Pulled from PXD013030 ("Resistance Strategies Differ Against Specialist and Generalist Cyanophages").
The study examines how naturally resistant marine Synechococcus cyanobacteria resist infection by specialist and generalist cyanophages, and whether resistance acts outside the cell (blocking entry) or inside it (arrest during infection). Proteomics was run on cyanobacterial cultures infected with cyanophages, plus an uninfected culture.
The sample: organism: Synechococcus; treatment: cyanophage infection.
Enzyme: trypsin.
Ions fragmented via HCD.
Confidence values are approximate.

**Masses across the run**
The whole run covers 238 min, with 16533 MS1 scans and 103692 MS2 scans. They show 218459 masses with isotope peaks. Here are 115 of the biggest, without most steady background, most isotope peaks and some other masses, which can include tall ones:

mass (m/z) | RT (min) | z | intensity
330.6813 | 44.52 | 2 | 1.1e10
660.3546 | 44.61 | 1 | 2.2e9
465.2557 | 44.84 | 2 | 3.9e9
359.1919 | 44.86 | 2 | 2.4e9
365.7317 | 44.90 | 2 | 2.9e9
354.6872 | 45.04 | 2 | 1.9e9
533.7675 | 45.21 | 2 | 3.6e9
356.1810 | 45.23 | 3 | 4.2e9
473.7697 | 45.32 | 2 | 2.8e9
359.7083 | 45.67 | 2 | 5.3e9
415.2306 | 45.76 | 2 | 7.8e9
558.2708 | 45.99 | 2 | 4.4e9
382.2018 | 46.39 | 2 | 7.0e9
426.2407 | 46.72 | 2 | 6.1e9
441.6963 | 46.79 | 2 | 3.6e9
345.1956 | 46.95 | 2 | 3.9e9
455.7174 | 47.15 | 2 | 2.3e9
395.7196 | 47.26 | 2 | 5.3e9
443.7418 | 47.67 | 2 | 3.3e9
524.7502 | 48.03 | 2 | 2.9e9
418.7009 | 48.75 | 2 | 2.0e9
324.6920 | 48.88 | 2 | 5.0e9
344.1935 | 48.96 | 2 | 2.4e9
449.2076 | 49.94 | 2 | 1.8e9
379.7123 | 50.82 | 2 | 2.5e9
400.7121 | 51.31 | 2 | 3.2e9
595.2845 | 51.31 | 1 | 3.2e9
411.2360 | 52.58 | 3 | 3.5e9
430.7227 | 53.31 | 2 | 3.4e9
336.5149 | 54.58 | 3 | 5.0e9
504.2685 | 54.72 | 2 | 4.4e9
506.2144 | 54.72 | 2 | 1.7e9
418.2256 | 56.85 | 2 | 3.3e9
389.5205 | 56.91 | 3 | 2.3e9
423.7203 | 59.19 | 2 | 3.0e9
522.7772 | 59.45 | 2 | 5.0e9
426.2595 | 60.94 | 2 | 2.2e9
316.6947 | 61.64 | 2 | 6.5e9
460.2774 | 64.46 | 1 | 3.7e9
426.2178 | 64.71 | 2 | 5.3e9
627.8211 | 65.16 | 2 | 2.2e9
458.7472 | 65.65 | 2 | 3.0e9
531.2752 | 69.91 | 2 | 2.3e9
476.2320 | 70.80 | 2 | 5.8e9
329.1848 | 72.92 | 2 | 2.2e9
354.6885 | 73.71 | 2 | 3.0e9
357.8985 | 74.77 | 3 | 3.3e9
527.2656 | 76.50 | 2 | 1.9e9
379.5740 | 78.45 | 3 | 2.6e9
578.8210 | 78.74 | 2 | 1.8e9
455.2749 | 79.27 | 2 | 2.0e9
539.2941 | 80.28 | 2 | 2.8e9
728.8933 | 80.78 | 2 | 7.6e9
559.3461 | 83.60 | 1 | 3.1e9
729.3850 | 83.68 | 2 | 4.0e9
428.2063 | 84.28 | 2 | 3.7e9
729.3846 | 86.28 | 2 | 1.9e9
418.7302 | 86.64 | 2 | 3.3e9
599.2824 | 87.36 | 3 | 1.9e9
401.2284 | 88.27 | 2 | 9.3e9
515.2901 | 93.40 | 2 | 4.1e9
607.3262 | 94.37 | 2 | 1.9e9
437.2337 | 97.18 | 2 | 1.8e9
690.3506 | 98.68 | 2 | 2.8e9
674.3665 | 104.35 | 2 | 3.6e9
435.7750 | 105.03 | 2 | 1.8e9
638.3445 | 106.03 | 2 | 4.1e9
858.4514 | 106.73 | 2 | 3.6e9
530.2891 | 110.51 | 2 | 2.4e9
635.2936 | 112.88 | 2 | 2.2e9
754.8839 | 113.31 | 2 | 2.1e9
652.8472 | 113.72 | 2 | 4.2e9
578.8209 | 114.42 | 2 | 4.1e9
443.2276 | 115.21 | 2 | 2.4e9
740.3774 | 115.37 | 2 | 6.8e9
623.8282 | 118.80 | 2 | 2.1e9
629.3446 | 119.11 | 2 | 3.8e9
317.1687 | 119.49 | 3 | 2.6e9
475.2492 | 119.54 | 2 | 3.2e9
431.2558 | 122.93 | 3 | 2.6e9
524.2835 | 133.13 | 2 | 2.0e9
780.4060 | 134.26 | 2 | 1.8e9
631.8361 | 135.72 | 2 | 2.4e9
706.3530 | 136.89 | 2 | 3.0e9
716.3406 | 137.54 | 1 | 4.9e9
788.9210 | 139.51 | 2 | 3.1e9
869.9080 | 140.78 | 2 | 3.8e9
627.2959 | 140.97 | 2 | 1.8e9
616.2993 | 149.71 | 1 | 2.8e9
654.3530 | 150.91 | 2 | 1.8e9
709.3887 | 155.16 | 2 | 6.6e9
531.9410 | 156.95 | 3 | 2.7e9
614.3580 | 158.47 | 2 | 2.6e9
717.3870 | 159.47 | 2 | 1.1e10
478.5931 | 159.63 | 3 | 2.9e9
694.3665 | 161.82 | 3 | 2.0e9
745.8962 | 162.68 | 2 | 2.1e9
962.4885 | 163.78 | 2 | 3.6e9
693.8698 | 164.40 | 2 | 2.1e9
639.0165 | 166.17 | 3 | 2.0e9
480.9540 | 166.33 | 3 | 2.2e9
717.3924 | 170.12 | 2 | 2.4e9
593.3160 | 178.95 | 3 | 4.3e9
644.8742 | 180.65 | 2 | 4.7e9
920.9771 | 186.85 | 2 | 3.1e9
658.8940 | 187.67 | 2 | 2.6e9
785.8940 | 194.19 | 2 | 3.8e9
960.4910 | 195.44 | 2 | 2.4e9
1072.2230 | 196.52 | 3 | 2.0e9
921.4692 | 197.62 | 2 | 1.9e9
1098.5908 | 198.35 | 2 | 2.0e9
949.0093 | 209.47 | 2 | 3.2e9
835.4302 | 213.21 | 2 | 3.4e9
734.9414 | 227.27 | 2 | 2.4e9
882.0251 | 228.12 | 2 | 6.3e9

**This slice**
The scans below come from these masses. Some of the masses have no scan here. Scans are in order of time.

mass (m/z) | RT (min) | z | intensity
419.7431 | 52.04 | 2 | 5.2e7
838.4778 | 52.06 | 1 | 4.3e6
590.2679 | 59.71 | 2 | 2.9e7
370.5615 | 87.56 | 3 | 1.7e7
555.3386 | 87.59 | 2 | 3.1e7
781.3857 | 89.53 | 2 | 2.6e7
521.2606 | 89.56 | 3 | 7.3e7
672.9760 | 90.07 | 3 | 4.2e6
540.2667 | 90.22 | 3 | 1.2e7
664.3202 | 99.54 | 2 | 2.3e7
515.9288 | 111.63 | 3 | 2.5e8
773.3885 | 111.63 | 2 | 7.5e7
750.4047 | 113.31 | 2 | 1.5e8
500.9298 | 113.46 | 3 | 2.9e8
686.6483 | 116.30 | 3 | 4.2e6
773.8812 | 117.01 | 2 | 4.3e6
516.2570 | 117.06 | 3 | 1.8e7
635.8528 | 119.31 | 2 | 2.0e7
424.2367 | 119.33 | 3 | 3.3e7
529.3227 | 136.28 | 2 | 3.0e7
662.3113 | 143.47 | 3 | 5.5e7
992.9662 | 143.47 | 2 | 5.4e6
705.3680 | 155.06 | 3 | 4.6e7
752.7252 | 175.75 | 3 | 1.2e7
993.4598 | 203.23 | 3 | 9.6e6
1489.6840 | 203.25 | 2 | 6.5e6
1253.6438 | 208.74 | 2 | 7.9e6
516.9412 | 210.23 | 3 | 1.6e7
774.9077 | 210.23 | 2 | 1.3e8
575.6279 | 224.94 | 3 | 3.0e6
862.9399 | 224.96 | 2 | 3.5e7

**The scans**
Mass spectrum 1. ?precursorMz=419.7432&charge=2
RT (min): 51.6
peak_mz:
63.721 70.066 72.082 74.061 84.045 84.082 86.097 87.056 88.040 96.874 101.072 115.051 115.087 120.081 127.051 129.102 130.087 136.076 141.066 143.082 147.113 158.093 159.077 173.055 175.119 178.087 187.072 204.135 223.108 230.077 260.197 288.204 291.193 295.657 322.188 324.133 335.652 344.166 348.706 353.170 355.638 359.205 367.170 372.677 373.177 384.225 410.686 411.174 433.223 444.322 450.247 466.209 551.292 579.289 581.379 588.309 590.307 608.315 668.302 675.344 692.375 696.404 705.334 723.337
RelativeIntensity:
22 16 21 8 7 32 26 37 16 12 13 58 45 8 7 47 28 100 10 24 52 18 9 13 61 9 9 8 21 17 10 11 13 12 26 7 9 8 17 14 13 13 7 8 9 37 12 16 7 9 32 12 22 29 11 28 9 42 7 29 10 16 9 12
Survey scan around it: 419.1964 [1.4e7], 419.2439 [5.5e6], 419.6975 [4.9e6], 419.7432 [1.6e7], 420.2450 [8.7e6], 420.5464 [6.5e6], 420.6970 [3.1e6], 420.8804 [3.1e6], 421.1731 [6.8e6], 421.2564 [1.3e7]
Matched peaks: imm K-NH3 84.082 | imm L/I 86.097 | imm D 88.040 | a2 115.087 | y1-H2O 129.102 | y1-NH3 130.087 | b2 143.082 | y1 147.113 | y2 260.197 | y5²⁺ 291.193 | int HAL 322.188 | int ADH 324.133 | y6²⁺ 348.706 | y7²⁺ 384.225 | y4 444.322 | b5 466.209 | a6 551.292 | b6 579.289 | y5 581.379 | b7 692.375 | y6 696.404
Interpretation: AADHALLK - almost certain, 99%

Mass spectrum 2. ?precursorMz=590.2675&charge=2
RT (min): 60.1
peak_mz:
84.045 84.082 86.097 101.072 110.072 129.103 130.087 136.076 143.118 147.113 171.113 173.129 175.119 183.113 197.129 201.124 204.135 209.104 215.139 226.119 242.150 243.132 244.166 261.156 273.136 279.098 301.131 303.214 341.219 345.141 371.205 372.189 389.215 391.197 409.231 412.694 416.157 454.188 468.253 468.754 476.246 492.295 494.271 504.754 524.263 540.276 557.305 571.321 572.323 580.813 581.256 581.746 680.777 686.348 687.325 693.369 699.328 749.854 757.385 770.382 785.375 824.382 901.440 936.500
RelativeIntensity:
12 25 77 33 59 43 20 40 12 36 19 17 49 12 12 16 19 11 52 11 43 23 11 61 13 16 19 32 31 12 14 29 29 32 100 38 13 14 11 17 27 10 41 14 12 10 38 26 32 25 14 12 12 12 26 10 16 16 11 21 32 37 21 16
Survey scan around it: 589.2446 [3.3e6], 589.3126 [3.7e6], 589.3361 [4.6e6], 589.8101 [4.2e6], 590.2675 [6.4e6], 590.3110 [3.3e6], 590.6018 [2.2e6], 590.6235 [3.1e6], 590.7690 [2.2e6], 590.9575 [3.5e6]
Matched peaks: imm E-H2O 84.045 | imm Y 136.076 | y1 175.119 | b2 279.098 | y5-NH3 540.276 | y5 557.305 | y6 686.348 | y7 757.385 | y9 901.440
Interpretation: YDGSAEPVADR - highly likely, 90%

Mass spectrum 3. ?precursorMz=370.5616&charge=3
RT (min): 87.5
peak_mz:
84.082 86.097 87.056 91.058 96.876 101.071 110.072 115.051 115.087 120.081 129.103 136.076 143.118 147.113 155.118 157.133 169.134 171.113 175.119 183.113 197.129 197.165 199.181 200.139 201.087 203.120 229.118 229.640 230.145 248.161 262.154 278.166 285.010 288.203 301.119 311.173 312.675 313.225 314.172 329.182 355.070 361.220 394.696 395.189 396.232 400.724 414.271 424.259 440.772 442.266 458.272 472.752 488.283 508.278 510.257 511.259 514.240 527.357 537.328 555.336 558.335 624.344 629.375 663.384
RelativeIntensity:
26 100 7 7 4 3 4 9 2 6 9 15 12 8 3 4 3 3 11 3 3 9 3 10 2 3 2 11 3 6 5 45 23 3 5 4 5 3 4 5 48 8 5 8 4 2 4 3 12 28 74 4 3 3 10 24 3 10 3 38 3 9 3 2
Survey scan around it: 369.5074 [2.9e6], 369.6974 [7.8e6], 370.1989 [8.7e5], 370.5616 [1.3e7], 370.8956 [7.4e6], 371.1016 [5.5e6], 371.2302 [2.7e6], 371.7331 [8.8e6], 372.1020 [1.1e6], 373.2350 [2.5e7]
Matched peaks: imm K-NH3 84.082 | imm L/I 86.097 | int PV-CO 169.134 | y1 175.119 | b2-NH3 183.113 | int PV 197.129 | b2 200.139 | int AE 201.087 | y4²⁺ 229.640 | y4²⁺ 13C 230.145 | y2 262.154 | y5²⁺ 278.166 | b3-H2O 311.173 | int AEL 314.172 | b3 329.182 | y3 361.220 | a4 414.271 | b4-H2O 424.259 | b4 442.266 | y4 458.272 | prec²⁺ 555.336
Interpretation: KAELLPPVSR - almost certain, 99%

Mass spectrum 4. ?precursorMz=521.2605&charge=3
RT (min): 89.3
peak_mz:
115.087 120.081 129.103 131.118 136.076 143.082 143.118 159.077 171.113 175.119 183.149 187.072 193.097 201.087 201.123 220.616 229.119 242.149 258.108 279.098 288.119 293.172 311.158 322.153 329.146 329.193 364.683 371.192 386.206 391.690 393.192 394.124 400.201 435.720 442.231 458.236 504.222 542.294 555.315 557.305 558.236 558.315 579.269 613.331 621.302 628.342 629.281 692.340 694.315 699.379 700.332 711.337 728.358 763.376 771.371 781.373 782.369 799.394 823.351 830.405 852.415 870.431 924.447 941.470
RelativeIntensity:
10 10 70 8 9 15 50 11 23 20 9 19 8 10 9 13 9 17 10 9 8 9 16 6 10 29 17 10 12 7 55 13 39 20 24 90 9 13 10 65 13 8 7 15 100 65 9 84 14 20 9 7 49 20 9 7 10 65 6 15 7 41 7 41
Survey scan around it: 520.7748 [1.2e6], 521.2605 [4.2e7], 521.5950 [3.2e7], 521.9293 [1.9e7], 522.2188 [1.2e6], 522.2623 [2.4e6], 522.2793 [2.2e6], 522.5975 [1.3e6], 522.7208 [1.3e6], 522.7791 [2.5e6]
Matched peaks: int AA-CO 115.087 | int AA 143.082 | a2 143.118 | int AD-CO 159.077 | b2 171.113 | y1 175.119 | int AD 187.072 | int EA 201.087 | int VE-CO 201.123 | int VE 229.119 | int AAV 242.149 | int ADA 258.108 | y5²⁺ 311.158 | y2 322.153 | int ADAA 329.146 | y3-CH4SO 329.193 | b7²⁺ 364.683 | int AAVE 371.192 | b8-NH3²⁺ 391.690 | y3 393.192 | b8²⁺ 400.201 | b9²⁺ 435.720 | y4-CH4SO 458.236 | y4-H2O 504.222 | b5 542.294 | y5-CH4SO 557.305 | b6 613.331 | y5 621.302 | y6-CH4SO 628.342 | y6 692.340 | y7-CH4SO 699.379 | b7-NH3 711.337 | b7 728.358 | y7 763.376 | b8-NH3 782.369 | b8 799.394 | b9-H2O 852.415 | b9 870.431 | b10-NH3 924.447 | b10 941.470
Interpretation: GLKNEADAAAVEAM[Oxidation]R - almost certain, 99%

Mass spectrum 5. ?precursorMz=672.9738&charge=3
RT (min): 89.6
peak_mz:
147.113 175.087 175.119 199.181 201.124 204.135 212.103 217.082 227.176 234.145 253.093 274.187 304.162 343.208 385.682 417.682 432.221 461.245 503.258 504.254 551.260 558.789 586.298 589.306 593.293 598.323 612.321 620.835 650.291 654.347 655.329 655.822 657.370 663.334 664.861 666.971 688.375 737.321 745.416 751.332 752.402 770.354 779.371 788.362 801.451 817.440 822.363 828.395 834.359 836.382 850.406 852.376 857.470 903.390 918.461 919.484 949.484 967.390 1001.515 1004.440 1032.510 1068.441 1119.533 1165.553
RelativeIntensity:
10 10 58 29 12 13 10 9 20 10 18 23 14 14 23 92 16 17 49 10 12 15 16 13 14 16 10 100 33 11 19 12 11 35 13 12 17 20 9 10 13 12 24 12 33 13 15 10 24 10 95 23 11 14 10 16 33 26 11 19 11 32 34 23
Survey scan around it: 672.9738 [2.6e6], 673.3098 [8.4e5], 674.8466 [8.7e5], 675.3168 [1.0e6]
Matched peaks: y1 175.119 | int VT 201.124 | int TD 217.082 | int HD 253.093 | y2 304.162 | y6-H2O²⁺ 417.682 | y3 432.221 | y4 503.258 | y5-CH4SO 586.298 | y5 650.291 | prec-H2O³⁺ 666.971 | b8 779.371 | y6-H2O 834.359 | b9 850.406 | y6 852.376 | b10 949.484 | y7 967.390 | y8-CH4SO 1004.440 | b11-H2O 1032.510 | y8 1068.441 | b12 1165.553
Interpretation: IGEVHDGAAVTDW[Oxidation]M[Oxidation]AQER - highly likely, 90%

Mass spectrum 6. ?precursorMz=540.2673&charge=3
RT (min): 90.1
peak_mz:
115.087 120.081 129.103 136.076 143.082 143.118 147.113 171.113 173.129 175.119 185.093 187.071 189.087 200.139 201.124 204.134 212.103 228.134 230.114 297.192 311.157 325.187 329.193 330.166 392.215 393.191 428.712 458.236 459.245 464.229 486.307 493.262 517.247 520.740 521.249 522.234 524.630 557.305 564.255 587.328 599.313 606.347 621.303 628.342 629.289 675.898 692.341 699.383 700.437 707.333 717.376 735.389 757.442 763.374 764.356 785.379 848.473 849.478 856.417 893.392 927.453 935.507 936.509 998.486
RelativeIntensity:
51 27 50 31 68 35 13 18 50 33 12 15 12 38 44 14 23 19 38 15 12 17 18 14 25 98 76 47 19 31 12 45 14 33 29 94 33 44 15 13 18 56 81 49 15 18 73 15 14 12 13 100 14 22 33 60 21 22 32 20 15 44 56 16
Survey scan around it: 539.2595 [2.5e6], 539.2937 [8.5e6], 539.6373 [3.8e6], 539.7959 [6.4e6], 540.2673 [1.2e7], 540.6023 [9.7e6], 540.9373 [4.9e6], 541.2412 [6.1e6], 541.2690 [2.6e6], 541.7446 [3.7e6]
Matched peaks: a2 143.118 | b2 171.113 | y1 175.119 | y5²⁺ 311.157 | y3-CH4SO 329.193 | y3 393.191 | b8²⁺ 428.712 | y4-CH4SO 458.236 | b9²⁺ 464.229 | y4 522.234 | y5-CH4SO 557.305 | b5 599.313 | y5 621.303 | y6-CH4SO 628.342 | y6 692.341 | y7-CH4SO 699.383 | y7 763.374 | b7 785.379 | b8 856.417 | b9 927.453 | b10 998.486
Interpretation: GLK[Carbamidomethyl]NEADAAAVEAM[Oxidation]R - about even, 40%; [Carbamidomethyl]-GLKNEADAAAVEAM[Oxidation]R - less likely, 15%; GLKNE[Carbamidomethyl]ADAAAVEAM[Oxidation]R - less likely, 10%
Localization is not certain.

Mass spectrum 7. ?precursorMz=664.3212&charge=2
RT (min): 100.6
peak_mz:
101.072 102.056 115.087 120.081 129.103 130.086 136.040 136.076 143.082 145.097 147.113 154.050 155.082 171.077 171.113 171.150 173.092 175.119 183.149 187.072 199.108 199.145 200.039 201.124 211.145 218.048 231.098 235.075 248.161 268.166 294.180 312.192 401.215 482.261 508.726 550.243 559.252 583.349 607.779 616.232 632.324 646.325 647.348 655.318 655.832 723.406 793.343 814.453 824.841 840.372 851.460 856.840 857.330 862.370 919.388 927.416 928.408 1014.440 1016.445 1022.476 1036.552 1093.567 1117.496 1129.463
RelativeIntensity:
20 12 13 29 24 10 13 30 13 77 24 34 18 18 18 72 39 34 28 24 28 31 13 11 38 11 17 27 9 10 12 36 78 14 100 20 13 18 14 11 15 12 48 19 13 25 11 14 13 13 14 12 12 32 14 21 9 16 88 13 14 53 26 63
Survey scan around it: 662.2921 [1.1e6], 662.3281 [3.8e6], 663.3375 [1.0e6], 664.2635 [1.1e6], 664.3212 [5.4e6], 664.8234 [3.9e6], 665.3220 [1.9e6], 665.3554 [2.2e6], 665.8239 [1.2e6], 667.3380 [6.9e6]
Matched peaks: imm Q 101.072 | imm F 120.081 | y1-H2O 129.103 | y1-NH3 130.086 | y1 147.113 | b2-CH4SO 171.077 | b2 235.075 | y2 248.161 | y4 482.261 | prec-CH4SO²⁺ 632.324 | prec-H2O²⁺ 655.318 | y7 723.406 | y8 851.460 | y11 1036.552 | y12 1093.567
Interpretation: SM[Oxidation]GGGAQGALSFTK - highly likely, 90%

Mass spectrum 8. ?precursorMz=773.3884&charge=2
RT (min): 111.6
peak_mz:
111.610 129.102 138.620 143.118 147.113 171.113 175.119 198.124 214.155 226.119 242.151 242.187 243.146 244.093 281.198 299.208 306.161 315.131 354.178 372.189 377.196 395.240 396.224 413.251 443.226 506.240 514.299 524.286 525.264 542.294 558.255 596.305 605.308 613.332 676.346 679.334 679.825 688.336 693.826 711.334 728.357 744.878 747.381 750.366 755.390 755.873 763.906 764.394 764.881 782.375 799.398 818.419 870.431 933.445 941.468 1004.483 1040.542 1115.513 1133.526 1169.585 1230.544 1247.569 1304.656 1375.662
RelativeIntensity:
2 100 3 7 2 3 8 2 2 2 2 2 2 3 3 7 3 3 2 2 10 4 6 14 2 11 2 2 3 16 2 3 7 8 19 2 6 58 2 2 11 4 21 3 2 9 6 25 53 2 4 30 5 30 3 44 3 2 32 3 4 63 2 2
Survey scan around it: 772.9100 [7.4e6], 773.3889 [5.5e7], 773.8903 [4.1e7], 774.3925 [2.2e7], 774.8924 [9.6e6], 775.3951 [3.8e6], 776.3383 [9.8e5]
Compared with scan 4, this peptide measures about 16.00 Da lighter. Shared peaks include scan 4's b2, b5, b6, b7, b8, b9, b10 and y1. Shifted by that mass: scan 4's y2 to 306.161, y3 to 377.196, y5 to 605.308, y6 to 676.346, y7 to 747.381.
Matched peaks: a2 143.118 | b2 171.113 | y1 175.119 | int AAV 242.151 | int LK 242.187 | int KN 243.146 | int NE 244.093 | b3-H2O 281.198 | b3 299.208 | y2 306.161 | int NEA 315.131 | int KNE-H2O 354.178 | int KNE 372.189 | y3 377.196 | b4-H2O 395.240 | b4-NH3 396.224 | b4 413.251 | int KNEA 443.226 | y4 506.240 | a5 514.299 | b5-H2O 524.286 | b5-NH3 525.264 | b5 542.294 | b6-NH3 596.305 | y5 605.308 | b6 613.332 | y6 676.346 | y13-H2O²⁺ 679.334 | y13-NH3²⁺ 679.825 | y13²⁺ 688.336 | b7-NH3 711.334 | b7 728.357 | y14²⁺ 744.878 | y7 747.381 | prec-NH3²⁺ 764.881 | b8-NH3 782.375 | b8 799.398 | y8 818.419 | b9 870.431 | y9 933.445 | b10 941.468 | y10 1004.483 | b11 1040.542 | y11-H2O 1115.513 | y11 1133.526 | b12 1169.585 | y12-NH3 1230.544 | y12 1247.569 | y13 1375.662
Interpretation: GLKNEADAAAVEAMR - almost certain, 99%

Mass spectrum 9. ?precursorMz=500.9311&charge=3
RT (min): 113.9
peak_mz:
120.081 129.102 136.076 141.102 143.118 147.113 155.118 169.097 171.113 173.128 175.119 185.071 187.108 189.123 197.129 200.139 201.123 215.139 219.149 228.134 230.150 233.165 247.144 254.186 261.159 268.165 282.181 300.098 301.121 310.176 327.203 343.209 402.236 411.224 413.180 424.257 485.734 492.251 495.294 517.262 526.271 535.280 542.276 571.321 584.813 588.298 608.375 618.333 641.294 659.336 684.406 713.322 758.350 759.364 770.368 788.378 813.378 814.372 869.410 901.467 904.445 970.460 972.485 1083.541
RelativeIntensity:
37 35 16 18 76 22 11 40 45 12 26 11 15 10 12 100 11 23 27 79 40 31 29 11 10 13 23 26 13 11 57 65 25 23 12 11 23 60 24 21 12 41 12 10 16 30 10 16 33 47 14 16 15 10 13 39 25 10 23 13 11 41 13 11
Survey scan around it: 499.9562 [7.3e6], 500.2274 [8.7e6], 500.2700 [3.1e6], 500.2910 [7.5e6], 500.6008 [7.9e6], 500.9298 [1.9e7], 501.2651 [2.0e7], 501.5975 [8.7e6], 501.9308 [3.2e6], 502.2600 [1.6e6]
Matched peaks: imm F 120.081 | y1-H2O 129.102 | a2 143.118 | y1 147.113 | b2 171.113 | y9²⁺ 485.734 | y10²⁺ 542.276 | y6 713.322 | y8 869.410 | y9 970.460 | y10 1083.541
Interpretation: AVVFITGVDEHGQK at M+1 - highly likely, 85%

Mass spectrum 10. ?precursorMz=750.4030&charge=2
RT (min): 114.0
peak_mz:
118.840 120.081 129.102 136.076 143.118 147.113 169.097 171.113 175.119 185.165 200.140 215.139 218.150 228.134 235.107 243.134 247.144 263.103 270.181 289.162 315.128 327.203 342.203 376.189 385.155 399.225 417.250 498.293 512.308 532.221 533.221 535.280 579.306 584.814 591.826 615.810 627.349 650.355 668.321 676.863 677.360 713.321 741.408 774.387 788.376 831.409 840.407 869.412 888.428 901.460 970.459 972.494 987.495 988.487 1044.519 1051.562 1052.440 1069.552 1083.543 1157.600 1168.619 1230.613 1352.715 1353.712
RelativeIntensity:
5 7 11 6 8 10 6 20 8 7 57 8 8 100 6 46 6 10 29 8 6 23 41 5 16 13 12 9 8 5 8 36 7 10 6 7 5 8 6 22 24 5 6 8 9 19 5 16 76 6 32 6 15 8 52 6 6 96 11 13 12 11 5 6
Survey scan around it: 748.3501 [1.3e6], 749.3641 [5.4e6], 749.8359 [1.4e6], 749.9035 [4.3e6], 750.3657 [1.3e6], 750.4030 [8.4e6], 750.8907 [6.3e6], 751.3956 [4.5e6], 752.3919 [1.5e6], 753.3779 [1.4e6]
Matched peaks: imm F 120.081 | y1-H2O 129.102 | a2 143.118 | y1 147.113 | b2 171.113 | b3 270.181 | b4 417.250 | y11²⁺ 615.810 | y6 713.321 | y8 869.412 | y9 970.459 | y10 1083.543 | y11 1230.613
Interpretation: AVVFITGVDEHGQK - highly likely, 90%
Probably mixed in: IEVIGVGGGGSNAVNR (2+), giving y1 175.119 | b2 243.134 | y2 289.162 | b3 342.203 | b5 512.308 | y8 774.387 | y9 831.409 | y10 888.428 | y11 987.495 | y12 1044.519 | y13 1157.600

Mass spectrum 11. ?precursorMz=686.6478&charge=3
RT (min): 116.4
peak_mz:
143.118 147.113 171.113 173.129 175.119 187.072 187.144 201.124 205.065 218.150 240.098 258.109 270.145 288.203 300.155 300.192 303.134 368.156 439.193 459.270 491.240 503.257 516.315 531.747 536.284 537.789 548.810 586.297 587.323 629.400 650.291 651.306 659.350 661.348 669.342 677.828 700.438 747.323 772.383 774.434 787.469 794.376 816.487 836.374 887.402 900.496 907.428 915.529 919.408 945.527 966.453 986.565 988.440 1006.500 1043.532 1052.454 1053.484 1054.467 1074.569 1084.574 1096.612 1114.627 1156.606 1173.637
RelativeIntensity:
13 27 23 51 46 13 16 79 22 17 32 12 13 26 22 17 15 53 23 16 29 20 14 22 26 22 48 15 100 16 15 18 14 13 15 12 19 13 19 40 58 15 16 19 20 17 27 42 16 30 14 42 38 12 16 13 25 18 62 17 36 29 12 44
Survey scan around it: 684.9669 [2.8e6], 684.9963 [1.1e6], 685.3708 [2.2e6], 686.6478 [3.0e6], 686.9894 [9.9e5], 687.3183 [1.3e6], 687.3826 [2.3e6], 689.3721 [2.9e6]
Matched peaks: a2 143.118 | b2 171.113 | y1 175.119 | b3 300.155 | y4 503.257 | b5 536.284 | y5-CH4SO 586.297 | y5 650.291 | y7-CH4SO 887.402 | b9 907.428 | b10 1006.500 | y8 1052.454
Interpretation: IGEVHD[Carbamidomethyl]GAAVTDWM[Oxidation]AQER - less likely, 15%; IGEVH[Carbamidomethyl]DGAAVTDWM[Oxidation]AQER - less likely, 15%
Localization is not certain.

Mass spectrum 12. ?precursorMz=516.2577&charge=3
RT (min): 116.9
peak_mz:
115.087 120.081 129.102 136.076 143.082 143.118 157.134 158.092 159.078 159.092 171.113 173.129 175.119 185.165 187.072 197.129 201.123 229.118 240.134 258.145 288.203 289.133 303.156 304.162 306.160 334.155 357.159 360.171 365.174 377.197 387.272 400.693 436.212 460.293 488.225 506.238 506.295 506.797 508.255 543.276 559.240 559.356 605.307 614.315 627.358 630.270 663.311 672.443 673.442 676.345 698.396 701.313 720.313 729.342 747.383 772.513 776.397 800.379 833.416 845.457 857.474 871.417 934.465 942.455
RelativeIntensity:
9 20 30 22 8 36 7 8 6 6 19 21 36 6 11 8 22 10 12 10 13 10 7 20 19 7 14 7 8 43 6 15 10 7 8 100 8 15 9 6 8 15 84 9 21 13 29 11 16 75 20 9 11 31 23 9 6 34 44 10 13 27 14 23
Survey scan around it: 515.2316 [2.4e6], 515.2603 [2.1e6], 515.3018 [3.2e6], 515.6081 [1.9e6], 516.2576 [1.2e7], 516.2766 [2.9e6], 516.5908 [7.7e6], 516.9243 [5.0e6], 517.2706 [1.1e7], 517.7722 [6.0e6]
Relative to scan 8, the neutral mass is about 0.99 Da heavier. The peaks in common include that scan's b2, y1, y2, y3, y4, y5, y6 and y7. Shifted by that mass: scan 8's b5 to 543.276, b6 to 614.315, b7 to 729.342, b8 to 800.379, b9 to 871.417.
Matched peaks: int AA-CO 115.087 | int AA 143.082 | a2 143.118 | y1-NH3 158.092 | int AD-CO 159.078 | b2 171.113 | y1 175.119 | int AD 187.072 | int VE-CO 201.123 | int VE 229.118 | y2-NH3 289.133 | y5²⁺ 303.156 | y2 306.160 | y3-NH3 360.171 | b7²⁺ 365.174 | y3 377.197 | b8²⁺ 400.693 | b9²⁺ 436.212 | y4-H2O 488.225 | y4 506.238 | b5 543.276 | y5 605.307 | b6 614.315 | y6 676.345 | b7 729.342 | y7 747.383 | b8 800.379 | b9 871.417 | b10 942.455
Interpretation: GLKN[Deamidated]EADAAAVEAMR - highly likely, 95%

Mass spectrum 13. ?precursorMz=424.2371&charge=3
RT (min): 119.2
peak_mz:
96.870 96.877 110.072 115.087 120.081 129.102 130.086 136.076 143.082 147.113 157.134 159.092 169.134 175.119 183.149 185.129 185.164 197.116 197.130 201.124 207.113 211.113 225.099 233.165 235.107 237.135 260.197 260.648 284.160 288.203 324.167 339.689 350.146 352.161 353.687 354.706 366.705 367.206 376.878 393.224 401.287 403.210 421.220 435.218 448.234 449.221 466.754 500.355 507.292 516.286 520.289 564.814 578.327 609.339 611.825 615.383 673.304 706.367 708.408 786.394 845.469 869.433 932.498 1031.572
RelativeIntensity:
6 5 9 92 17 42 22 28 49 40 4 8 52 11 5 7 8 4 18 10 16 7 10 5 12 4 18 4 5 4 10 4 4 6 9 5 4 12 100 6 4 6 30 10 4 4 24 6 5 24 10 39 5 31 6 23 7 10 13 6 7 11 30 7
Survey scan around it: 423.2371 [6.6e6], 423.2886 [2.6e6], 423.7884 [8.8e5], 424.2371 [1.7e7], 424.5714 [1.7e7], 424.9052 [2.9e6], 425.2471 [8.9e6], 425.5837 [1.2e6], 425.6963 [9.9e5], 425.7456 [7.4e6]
Matched peaks: imm H 110.072 | a2 115.087 | y1-H2O 129.102 | y1-NH3 130.086 | imm Y 136.076 | b2 143.082 | y1 147.113 | imm W 159.092 | int PV-CO 169.134 | int PV 197.130 | int SH 225.099 | int HV 237.135 | y2 260.197 | int PVS 284.160 | int VSH 324.167 | y5²⁺ 354.706 | y9³⁺ 376.878 | int PVSH 421.220 | int VWY 449.221 | y7²⁺ 466.754 | y8²⁺ 516.286 | int PVSHV 520.289 | y9²⁺ 564.814 | y4 609.339 | int PVSHVW 706.367 | y5 708.408 | y6 845.469 | y7 932.498 | y8 1031.572
Interpretation: AAPVSHVWYLK - almost certain, 99%

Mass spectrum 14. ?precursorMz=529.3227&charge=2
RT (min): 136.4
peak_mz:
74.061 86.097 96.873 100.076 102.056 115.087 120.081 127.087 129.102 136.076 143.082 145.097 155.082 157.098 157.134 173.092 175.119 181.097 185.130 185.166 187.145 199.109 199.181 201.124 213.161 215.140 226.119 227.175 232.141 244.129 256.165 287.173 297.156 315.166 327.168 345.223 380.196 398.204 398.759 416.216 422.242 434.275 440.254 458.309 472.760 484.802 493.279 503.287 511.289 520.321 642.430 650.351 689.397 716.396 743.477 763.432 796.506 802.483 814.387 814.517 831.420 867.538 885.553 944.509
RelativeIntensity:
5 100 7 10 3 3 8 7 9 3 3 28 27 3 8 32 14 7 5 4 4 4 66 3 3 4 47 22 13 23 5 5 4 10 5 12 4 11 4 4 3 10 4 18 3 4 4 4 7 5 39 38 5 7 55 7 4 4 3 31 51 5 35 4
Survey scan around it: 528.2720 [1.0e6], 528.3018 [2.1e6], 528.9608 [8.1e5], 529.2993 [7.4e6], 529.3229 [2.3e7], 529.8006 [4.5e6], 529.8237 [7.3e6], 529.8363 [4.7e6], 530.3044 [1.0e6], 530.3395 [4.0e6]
Matched peaks: imm T 74.061 | imm L/I 86.097 | a2 129.102 | b2 157.098 | y1 175.119 | b3 256.165 | prec-H2O²⁺ 520.321 | y6 689.397 | y7 802.483
Interpretation: GVVLNVSLTR - highly likely, 90%

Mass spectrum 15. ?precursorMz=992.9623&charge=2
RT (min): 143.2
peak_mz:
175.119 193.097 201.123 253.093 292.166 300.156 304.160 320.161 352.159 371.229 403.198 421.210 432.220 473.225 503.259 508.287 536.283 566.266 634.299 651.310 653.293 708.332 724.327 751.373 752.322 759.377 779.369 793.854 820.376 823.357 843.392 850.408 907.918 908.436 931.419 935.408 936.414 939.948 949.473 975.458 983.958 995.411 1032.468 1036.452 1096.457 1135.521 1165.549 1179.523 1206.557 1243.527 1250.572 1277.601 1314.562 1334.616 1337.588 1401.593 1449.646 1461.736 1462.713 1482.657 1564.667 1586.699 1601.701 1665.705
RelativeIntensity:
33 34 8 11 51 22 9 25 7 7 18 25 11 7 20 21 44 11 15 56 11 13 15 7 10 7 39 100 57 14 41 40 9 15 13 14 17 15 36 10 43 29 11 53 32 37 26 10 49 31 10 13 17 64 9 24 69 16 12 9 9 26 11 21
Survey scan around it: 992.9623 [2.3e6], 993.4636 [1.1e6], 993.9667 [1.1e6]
Relative to scan 5, the neutral mass is about 31.99 Da lighter. The peaks in common include scan 5's b8, b9, b10, b12, y1, y2, y3 and y4. Shifted by that mass: scan 5's y6 to 820.376, y7 to 935.408, y8 to 1036.452.
Matched peaks: y1 175.119 | int VT 201.123 | int HD 253.093 | b3 300.156 | y2 304.160 | y3 432.220 | y4 503.259 | a5 508.287 | b5 536.283 | y5 634.299 | b6 651.310 | b7 708.332 | a8 751.373 | b8 779.369 | y14²⁺ 793.854 | y6 820.376 | y15²⁺ 843.392 | b9 850.408 | y16²⁺ 907.918 | y7 935.408 | y17²⁺ 936.414 | b10 949.473 | prec-H2O²⁺ 983.958 | y8 1036.452 | y9 1135.521 | b12 1165.549 | y10 1206.557 | y11 1277.601 | y12 1334.616 | y13 1449.646 | b14 1482.657 | y14 1586.699
Interpretation: IGEVHDGAAVTDWMAQER - almost certain, 99%

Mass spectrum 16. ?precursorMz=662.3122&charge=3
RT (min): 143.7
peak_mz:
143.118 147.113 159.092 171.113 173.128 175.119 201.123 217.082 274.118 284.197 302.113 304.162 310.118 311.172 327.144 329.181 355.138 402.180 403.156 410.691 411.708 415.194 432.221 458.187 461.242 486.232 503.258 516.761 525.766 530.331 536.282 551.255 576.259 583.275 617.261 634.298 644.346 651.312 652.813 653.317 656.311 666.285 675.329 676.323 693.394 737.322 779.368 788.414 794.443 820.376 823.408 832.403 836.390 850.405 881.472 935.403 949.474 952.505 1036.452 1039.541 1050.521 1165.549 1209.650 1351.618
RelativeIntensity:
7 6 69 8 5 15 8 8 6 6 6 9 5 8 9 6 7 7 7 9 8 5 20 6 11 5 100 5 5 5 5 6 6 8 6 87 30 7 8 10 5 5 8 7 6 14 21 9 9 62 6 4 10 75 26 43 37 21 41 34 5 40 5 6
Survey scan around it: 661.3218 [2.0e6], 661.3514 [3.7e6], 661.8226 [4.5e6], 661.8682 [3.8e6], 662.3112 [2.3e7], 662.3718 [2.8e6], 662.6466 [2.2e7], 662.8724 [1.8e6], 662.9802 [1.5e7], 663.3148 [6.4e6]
Same neutral mass as scan 15, in a different charge state and at about the same time. Shared peaks include scan 15's y1, y2, y3, y4, y5, y6, y7 and y8.
Matched peaks: a2 143.118 | imm W 159.092 | b2 171.113 | int VT-CO 173.128 | y1 175.119 | int VT 201.123 | int TD 217.082 | int DW-CO 274.118 | int DW 302.113 | y2 304.162 | y6-NH3²⁺ 402.180 | y6²⁺ 410.691 | y3-NH3 415.194 | y3 432.221 | y4-NH3 486.232 | y4 503.258 | b11-H2O²⁺ 516.761 | b11²⁺ 525.766 | b5 536.282 | b12²⁺ 583.275 | y5 634.298 | b6 651.312 | prec-H2O³⁺ 656.311 | b13²⁺ 676.323 | b8 779.368 | y6 820.376 | b9-H2O 832.403 | b9 850.405 | y7 935.403 | b10 949.474 | y8 1036.452 | b11 1050.521 | b12 1165.549 | b13 1351.618
Interpretation: IGEVHDGAAVTDWMAQER - almost certain, 99%

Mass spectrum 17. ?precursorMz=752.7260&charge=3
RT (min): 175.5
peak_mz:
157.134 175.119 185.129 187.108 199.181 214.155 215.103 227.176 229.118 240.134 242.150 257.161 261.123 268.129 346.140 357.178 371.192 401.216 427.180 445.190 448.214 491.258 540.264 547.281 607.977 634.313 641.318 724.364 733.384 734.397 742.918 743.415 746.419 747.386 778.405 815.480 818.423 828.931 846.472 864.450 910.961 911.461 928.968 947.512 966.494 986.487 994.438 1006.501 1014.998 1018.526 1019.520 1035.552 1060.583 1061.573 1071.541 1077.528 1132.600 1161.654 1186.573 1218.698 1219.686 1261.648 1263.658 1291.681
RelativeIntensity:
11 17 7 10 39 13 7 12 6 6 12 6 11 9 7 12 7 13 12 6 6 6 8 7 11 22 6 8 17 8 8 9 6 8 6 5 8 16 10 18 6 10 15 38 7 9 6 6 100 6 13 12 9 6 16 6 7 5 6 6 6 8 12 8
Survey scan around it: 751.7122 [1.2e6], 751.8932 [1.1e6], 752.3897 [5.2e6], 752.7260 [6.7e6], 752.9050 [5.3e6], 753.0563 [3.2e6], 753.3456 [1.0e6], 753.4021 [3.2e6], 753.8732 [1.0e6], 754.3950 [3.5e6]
Matched peaks: y1 175.119 | a2 199.181 | b2 227.176 | int LEGG 357.178 | y14²⁺ 778.405 | y15²⁺ 828.931 | y16²⁺ 864.450 | y17²⁺ 928.968 | y18²⁺ 986.487 | y19²⁺ 1014.998
Interpretation: LLGDEATEELLEGGTPEGLRR at M+1 - highly likely, 90%

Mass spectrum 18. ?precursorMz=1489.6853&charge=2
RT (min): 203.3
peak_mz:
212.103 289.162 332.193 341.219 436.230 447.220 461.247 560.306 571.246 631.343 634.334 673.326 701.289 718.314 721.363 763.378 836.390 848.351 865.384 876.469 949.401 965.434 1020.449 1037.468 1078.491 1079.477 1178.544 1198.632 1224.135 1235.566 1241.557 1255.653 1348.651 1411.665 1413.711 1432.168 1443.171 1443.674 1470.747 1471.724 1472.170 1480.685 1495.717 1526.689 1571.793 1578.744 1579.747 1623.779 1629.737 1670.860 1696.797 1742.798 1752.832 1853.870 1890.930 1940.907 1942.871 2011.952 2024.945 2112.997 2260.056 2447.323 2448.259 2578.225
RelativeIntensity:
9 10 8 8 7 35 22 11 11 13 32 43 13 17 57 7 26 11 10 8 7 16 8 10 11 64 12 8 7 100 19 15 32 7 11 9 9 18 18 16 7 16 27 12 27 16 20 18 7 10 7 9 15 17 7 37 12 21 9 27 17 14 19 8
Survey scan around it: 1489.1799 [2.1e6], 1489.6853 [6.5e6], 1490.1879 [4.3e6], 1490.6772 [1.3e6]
Matched peaks: b2 212.103 | y2 289.162 | y3 436.230 | b6 571.246 | y5 634.334 | b7-NH3 701.289 | b7 718.314 | y6 721.363 | y7 836.390 | b8-NH3 848.351 | b8 865.384 | b9-NH3 949.401 | y8 965.434 | b10-NH3 1020.449 | b10 1037.468 | y9 1079.477 | y10 1178.544 | y11 1235.566 | y12 1348.651 | y26²⁺ 1432.168 | prec-NH3²⁺ 1480.685 | y13 1495.717 | y14 1623.779 | b15 1629.737 | b16 1742.798 | y15 1752.832 | y16 1853.870 | y17 1940.907 | y18 2011.952 | y19 2112.997 | y20 2260.056
Interpretation: NPTSGNFFTASTEQFIGVNEDSPTFNR at M+1 - almost certain, 99%

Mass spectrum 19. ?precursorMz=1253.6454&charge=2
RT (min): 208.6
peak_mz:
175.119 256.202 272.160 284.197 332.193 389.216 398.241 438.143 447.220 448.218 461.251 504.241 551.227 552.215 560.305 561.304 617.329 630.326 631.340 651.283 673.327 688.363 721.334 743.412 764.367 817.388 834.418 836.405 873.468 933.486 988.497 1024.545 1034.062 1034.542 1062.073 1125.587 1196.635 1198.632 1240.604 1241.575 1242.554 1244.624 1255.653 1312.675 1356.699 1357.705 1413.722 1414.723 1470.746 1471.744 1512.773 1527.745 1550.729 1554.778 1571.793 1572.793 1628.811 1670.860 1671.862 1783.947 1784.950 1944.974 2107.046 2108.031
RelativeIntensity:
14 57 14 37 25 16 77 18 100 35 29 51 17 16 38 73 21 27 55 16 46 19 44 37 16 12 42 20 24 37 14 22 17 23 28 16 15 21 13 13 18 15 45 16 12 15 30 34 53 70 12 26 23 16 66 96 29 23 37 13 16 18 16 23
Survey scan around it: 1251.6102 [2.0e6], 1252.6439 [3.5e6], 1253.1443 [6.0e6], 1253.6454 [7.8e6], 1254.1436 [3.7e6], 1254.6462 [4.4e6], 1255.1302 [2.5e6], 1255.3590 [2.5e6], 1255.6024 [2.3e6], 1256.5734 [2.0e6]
Matched peaks: nothing assigned
Interpretation: unknown

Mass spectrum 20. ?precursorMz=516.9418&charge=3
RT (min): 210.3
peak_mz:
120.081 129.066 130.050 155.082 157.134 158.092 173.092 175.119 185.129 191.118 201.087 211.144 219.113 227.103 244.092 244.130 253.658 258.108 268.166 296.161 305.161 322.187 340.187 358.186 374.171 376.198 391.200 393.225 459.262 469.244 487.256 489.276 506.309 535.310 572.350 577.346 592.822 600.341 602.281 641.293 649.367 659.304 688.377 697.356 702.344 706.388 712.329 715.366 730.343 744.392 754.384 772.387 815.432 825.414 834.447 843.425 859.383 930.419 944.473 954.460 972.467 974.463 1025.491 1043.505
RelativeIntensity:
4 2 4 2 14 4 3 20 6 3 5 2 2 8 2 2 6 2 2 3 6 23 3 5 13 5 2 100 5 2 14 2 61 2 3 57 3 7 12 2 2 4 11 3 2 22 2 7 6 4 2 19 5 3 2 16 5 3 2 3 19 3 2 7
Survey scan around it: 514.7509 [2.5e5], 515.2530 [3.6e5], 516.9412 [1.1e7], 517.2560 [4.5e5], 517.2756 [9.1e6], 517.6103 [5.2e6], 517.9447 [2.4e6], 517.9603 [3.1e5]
Matched peaks: imm F 120.081 | int GA 129.066 | int AI-CO 157.134 | y1-NH3 158.092 | int AE-CO 173.092 | y1 175.119 | int AI 185.129 | int AF-CO 191.118 | int AE 201.087 | b2 211.144 | int AF 219.113 | int PE 227.103 | int DGA 244.092 | y4²⁺ 253.658 | int GAE 258.108 | y2-NH3 305.161 | y2 322.187 | b3 340.187 | int PEF 374.171 | y3-NH3 376.198 | y3 393.225 | a4 459.262 | b4-H2O 469.244 | b4 487.256 | y4 506.309 | y5 577.346 | b5 600.341 | int PEFLD 602.281 | int PEFLDG 659.304 | y6-H2O 688.377 | b6-H2O 697.356 | y6 706.388 | b6 715.366 | a7 744.392 | b7-H2O 754.384 | b7 772.387 | a8 815.432 | b8-H2O 825.414 | y8 834.447 | b8 843.425 | a9 944.473 | b9-H2O 954.460 | b9 972.467 | b10-H2O 1025.491 | b10 1043.505
Interpretation: LPEFLDGAEAIAFR - highly likely, 95%

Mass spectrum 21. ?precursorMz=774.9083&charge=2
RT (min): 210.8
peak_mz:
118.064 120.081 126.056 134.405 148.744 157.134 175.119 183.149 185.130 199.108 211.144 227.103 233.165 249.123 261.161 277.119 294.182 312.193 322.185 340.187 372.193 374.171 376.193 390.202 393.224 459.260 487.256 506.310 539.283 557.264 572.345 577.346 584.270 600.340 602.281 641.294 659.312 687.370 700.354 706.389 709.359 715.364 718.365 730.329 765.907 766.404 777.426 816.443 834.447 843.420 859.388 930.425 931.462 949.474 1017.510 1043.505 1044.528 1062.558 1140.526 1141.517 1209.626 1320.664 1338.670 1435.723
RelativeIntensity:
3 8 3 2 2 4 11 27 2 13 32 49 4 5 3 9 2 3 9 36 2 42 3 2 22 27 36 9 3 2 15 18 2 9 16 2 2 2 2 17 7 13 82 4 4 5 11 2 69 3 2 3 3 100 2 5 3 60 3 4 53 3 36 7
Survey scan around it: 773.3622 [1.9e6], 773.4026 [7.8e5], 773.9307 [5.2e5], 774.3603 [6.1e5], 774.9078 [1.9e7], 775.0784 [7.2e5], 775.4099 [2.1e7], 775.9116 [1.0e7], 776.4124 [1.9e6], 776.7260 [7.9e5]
Same neutral mass as scan 20, in a different charge state. The peaks in common include that scan's b10, y1, y2, y3, y4, y5, y6 and y8.
Matched peaks: imm F 120.081 | int AI-CO 157.134 | y1 175.119 | a2 183.149 | int AI 185.130 | int PE-CO 199.108 | b2 211.144 | int PE 227.103 | int FL-CO 233.165 | int EF-CO 249.123 | int FL 261.161 | int EF 277.119 | a3 312.193 | y2 322.185 | b3 340.187 | int EFL-H2O 372.193 | int PEF 374.171 | int EFL 390.202 | y3 393.224 | a4 459.260 | b4 487.256 | y4 506.310 | a5 572.345 | y5 577.346 | b5 600.340 | int PEFLD 602.281 | a6 687.370 | y6 706.389 | y13-H2O²⁺ 709.359 | b6 715.364 | y13²⁺ 718.365 | prec-H2O²⁺ 765.907 | prec-H2O²⁺ 13C 766.404 | y7 777.426 | y8-H2O 816.443 | y8 834.447 | b8 843.420 | y9-H2O 931.462 | y9 949.474 | b10 1043.505 | y10 1062.558 | y11 1209.626 | y12-H2O 1320.664 | y12 1338.670 | y13 1435.723
Interpretation: LPEFLDGAEAIAFR - almost certain, 99%

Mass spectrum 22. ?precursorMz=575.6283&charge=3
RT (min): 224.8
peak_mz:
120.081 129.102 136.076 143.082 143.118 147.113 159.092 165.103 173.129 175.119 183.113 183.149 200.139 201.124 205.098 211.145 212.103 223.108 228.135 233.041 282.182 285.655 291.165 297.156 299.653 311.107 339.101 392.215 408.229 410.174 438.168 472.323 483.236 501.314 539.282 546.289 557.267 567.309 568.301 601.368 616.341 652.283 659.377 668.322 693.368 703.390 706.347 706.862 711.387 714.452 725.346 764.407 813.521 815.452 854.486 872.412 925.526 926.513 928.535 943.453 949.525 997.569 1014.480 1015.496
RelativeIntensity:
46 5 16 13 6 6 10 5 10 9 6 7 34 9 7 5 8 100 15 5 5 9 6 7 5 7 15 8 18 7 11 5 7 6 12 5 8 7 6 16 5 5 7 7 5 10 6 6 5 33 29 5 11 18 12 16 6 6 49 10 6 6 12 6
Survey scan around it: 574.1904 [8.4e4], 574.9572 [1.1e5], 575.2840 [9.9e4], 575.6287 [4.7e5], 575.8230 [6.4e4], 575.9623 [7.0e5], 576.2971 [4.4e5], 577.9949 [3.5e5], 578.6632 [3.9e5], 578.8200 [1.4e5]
Matched peaks: imm F 120.081 | y1-H2O 129.102 | b2 143.082 | y1 147.113 | imm W 159.092 | int PLA 282.182 | y3 291.165 | b4-H2O 297.156 | y4 392.215 | b5-H2O 483.236 | y5 539.282 | y6 668.322 | b7-H2O 693.368 | b7 711.387 | y7 725.346 | b8-H2O 764.407 | y8 872.412 | y9 943.453 | y10 1014.480
Interpretation: AAATWPLAAFGEFTSGK - almost certain, 99%

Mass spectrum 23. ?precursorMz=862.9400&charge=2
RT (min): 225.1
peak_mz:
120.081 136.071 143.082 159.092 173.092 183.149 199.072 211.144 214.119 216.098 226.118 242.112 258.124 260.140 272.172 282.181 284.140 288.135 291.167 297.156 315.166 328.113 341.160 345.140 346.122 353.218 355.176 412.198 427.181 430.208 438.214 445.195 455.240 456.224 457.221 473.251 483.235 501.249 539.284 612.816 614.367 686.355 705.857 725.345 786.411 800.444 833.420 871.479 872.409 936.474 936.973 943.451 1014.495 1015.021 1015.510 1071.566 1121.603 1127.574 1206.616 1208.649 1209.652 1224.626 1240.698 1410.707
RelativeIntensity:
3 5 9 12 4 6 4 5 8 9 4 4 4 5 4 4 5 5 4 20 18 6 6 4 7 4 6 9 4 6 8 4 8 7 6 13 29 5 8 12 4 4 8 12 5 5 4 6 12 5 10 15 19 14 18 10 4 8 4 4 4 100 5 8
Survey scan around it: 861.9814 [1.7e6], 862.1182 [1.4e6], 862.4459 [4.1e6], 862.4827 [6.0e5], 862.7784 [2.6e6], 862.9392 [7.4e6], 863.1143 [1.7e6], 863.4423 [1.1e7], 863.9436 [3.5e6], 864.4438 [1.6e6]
The same neutral mass as scan 22, in a different charge state and at about the same time. Shared peaks include that scan's b2, y3, y5, y7, y8, y9 and y10.
Matched peaks: imm F 120.081 | b2 143.082 | imm W 159.092 | int AT 173.092 | int PL-CO 183.149 | int PL 211.144 | b3 214.119 | int TW-CO 260.140 | int PLA 282.181 | int WP 284.140 | int TW 288.135 | y3 291.167 | b4-H2O 297.156 | b4 315.166 | int PLAA 353.218 | int AATW 430.208 | int ATWP 456.224 | a5 473.251 | b5-H2O 483.235 | b5 501.249 | y5 539.284 | y12²⁺ 612.816 | y13²⁺ 705.857 | y7 725.345 | y8 872.409 | y9 943.451 | y10 1014.495 | y11 1127.574 | y12-H2O 1206.616 | y12 1224.626 | y13 1410.707
Interpretation: AAATWPLAAFGEFTSGK - almost certain, 99%

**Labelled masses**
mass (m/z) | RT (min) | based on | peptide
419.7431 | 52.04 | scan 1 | AADHALLK
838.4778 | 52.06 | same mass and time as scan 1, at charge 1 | AADHALLK
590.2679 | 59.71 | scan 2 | YDGSAEPVADR
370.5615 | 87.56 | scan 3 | KAELLPPVSR
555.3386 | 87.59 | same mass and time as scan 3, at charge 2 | KAELLPPVSR
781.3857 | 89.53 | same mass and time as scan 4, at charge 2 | GLKNEADAAAVEAM[Oxidation]R
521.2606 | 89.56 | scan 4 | GLKNEADAAAVEAM[Oxidation]R
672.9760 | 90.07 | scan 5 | IGEVHDGAAVTDW[Oxidation]M[Oxidation]AQER
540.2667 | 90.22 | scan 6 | GLK[Carbamidomethyl]NEADAAAVEAM[Oxidation]R (only a guess)
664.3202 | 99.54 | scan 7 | SM[Oxidation]GGGAQGALSFTK
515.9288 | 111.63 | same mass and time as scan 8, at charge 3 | GLKNEADAAAVEAMR
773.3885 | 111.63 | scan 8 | GLKNEADAAAVEAMR
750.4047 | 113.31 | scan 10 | AVVFITGVDEHGQK
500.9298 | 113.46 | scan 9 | AVVFITGVDEHGQK at M+1
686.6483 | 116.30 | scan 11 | IGEVHD[Carbamidomethyl]GAAVTDWM[Oxidation]AQER (only a guess)
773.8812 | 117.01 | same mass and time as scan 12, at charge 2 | GLKN[Deamidated]EADAAAVEAMR
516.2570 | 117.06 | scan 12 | GLKN[Deamidated]EADAAAVEAMR
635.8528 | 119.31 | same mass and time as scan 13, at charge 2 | AAPVSHVWYLK
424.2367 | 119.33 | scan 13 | AAPVSHVWYLK
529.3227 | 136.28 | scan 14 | GVVLNVSLTR
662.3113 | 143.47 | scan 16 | IGEVHDGAAVTDWMAQER
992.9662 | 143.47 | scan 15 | IGEVHDGAAVTDWMAQER
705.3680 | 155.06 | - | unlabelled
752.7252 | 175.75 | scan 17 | LLGDEATEELLEGGTPEGLRR at M+1
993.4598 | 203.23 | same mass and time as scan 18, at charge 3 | NPTSGNFFTASTEQFIGVNEDSPTFNR at M+1
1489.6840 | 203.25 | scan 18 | NPTSGNFFTASTEQFIGVNEDSPTFNR at M+1
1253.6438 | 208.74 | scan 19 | unlabelled
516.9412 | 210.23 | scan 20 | LPEFLDGAEAIAFR
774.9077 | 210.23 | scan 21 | LPEFLDGAEAIAFR
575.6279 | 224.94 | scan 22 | AAATWPLAAFGEFTSGK
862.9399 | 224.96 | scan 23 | AAATWPLAAFGEFTSGK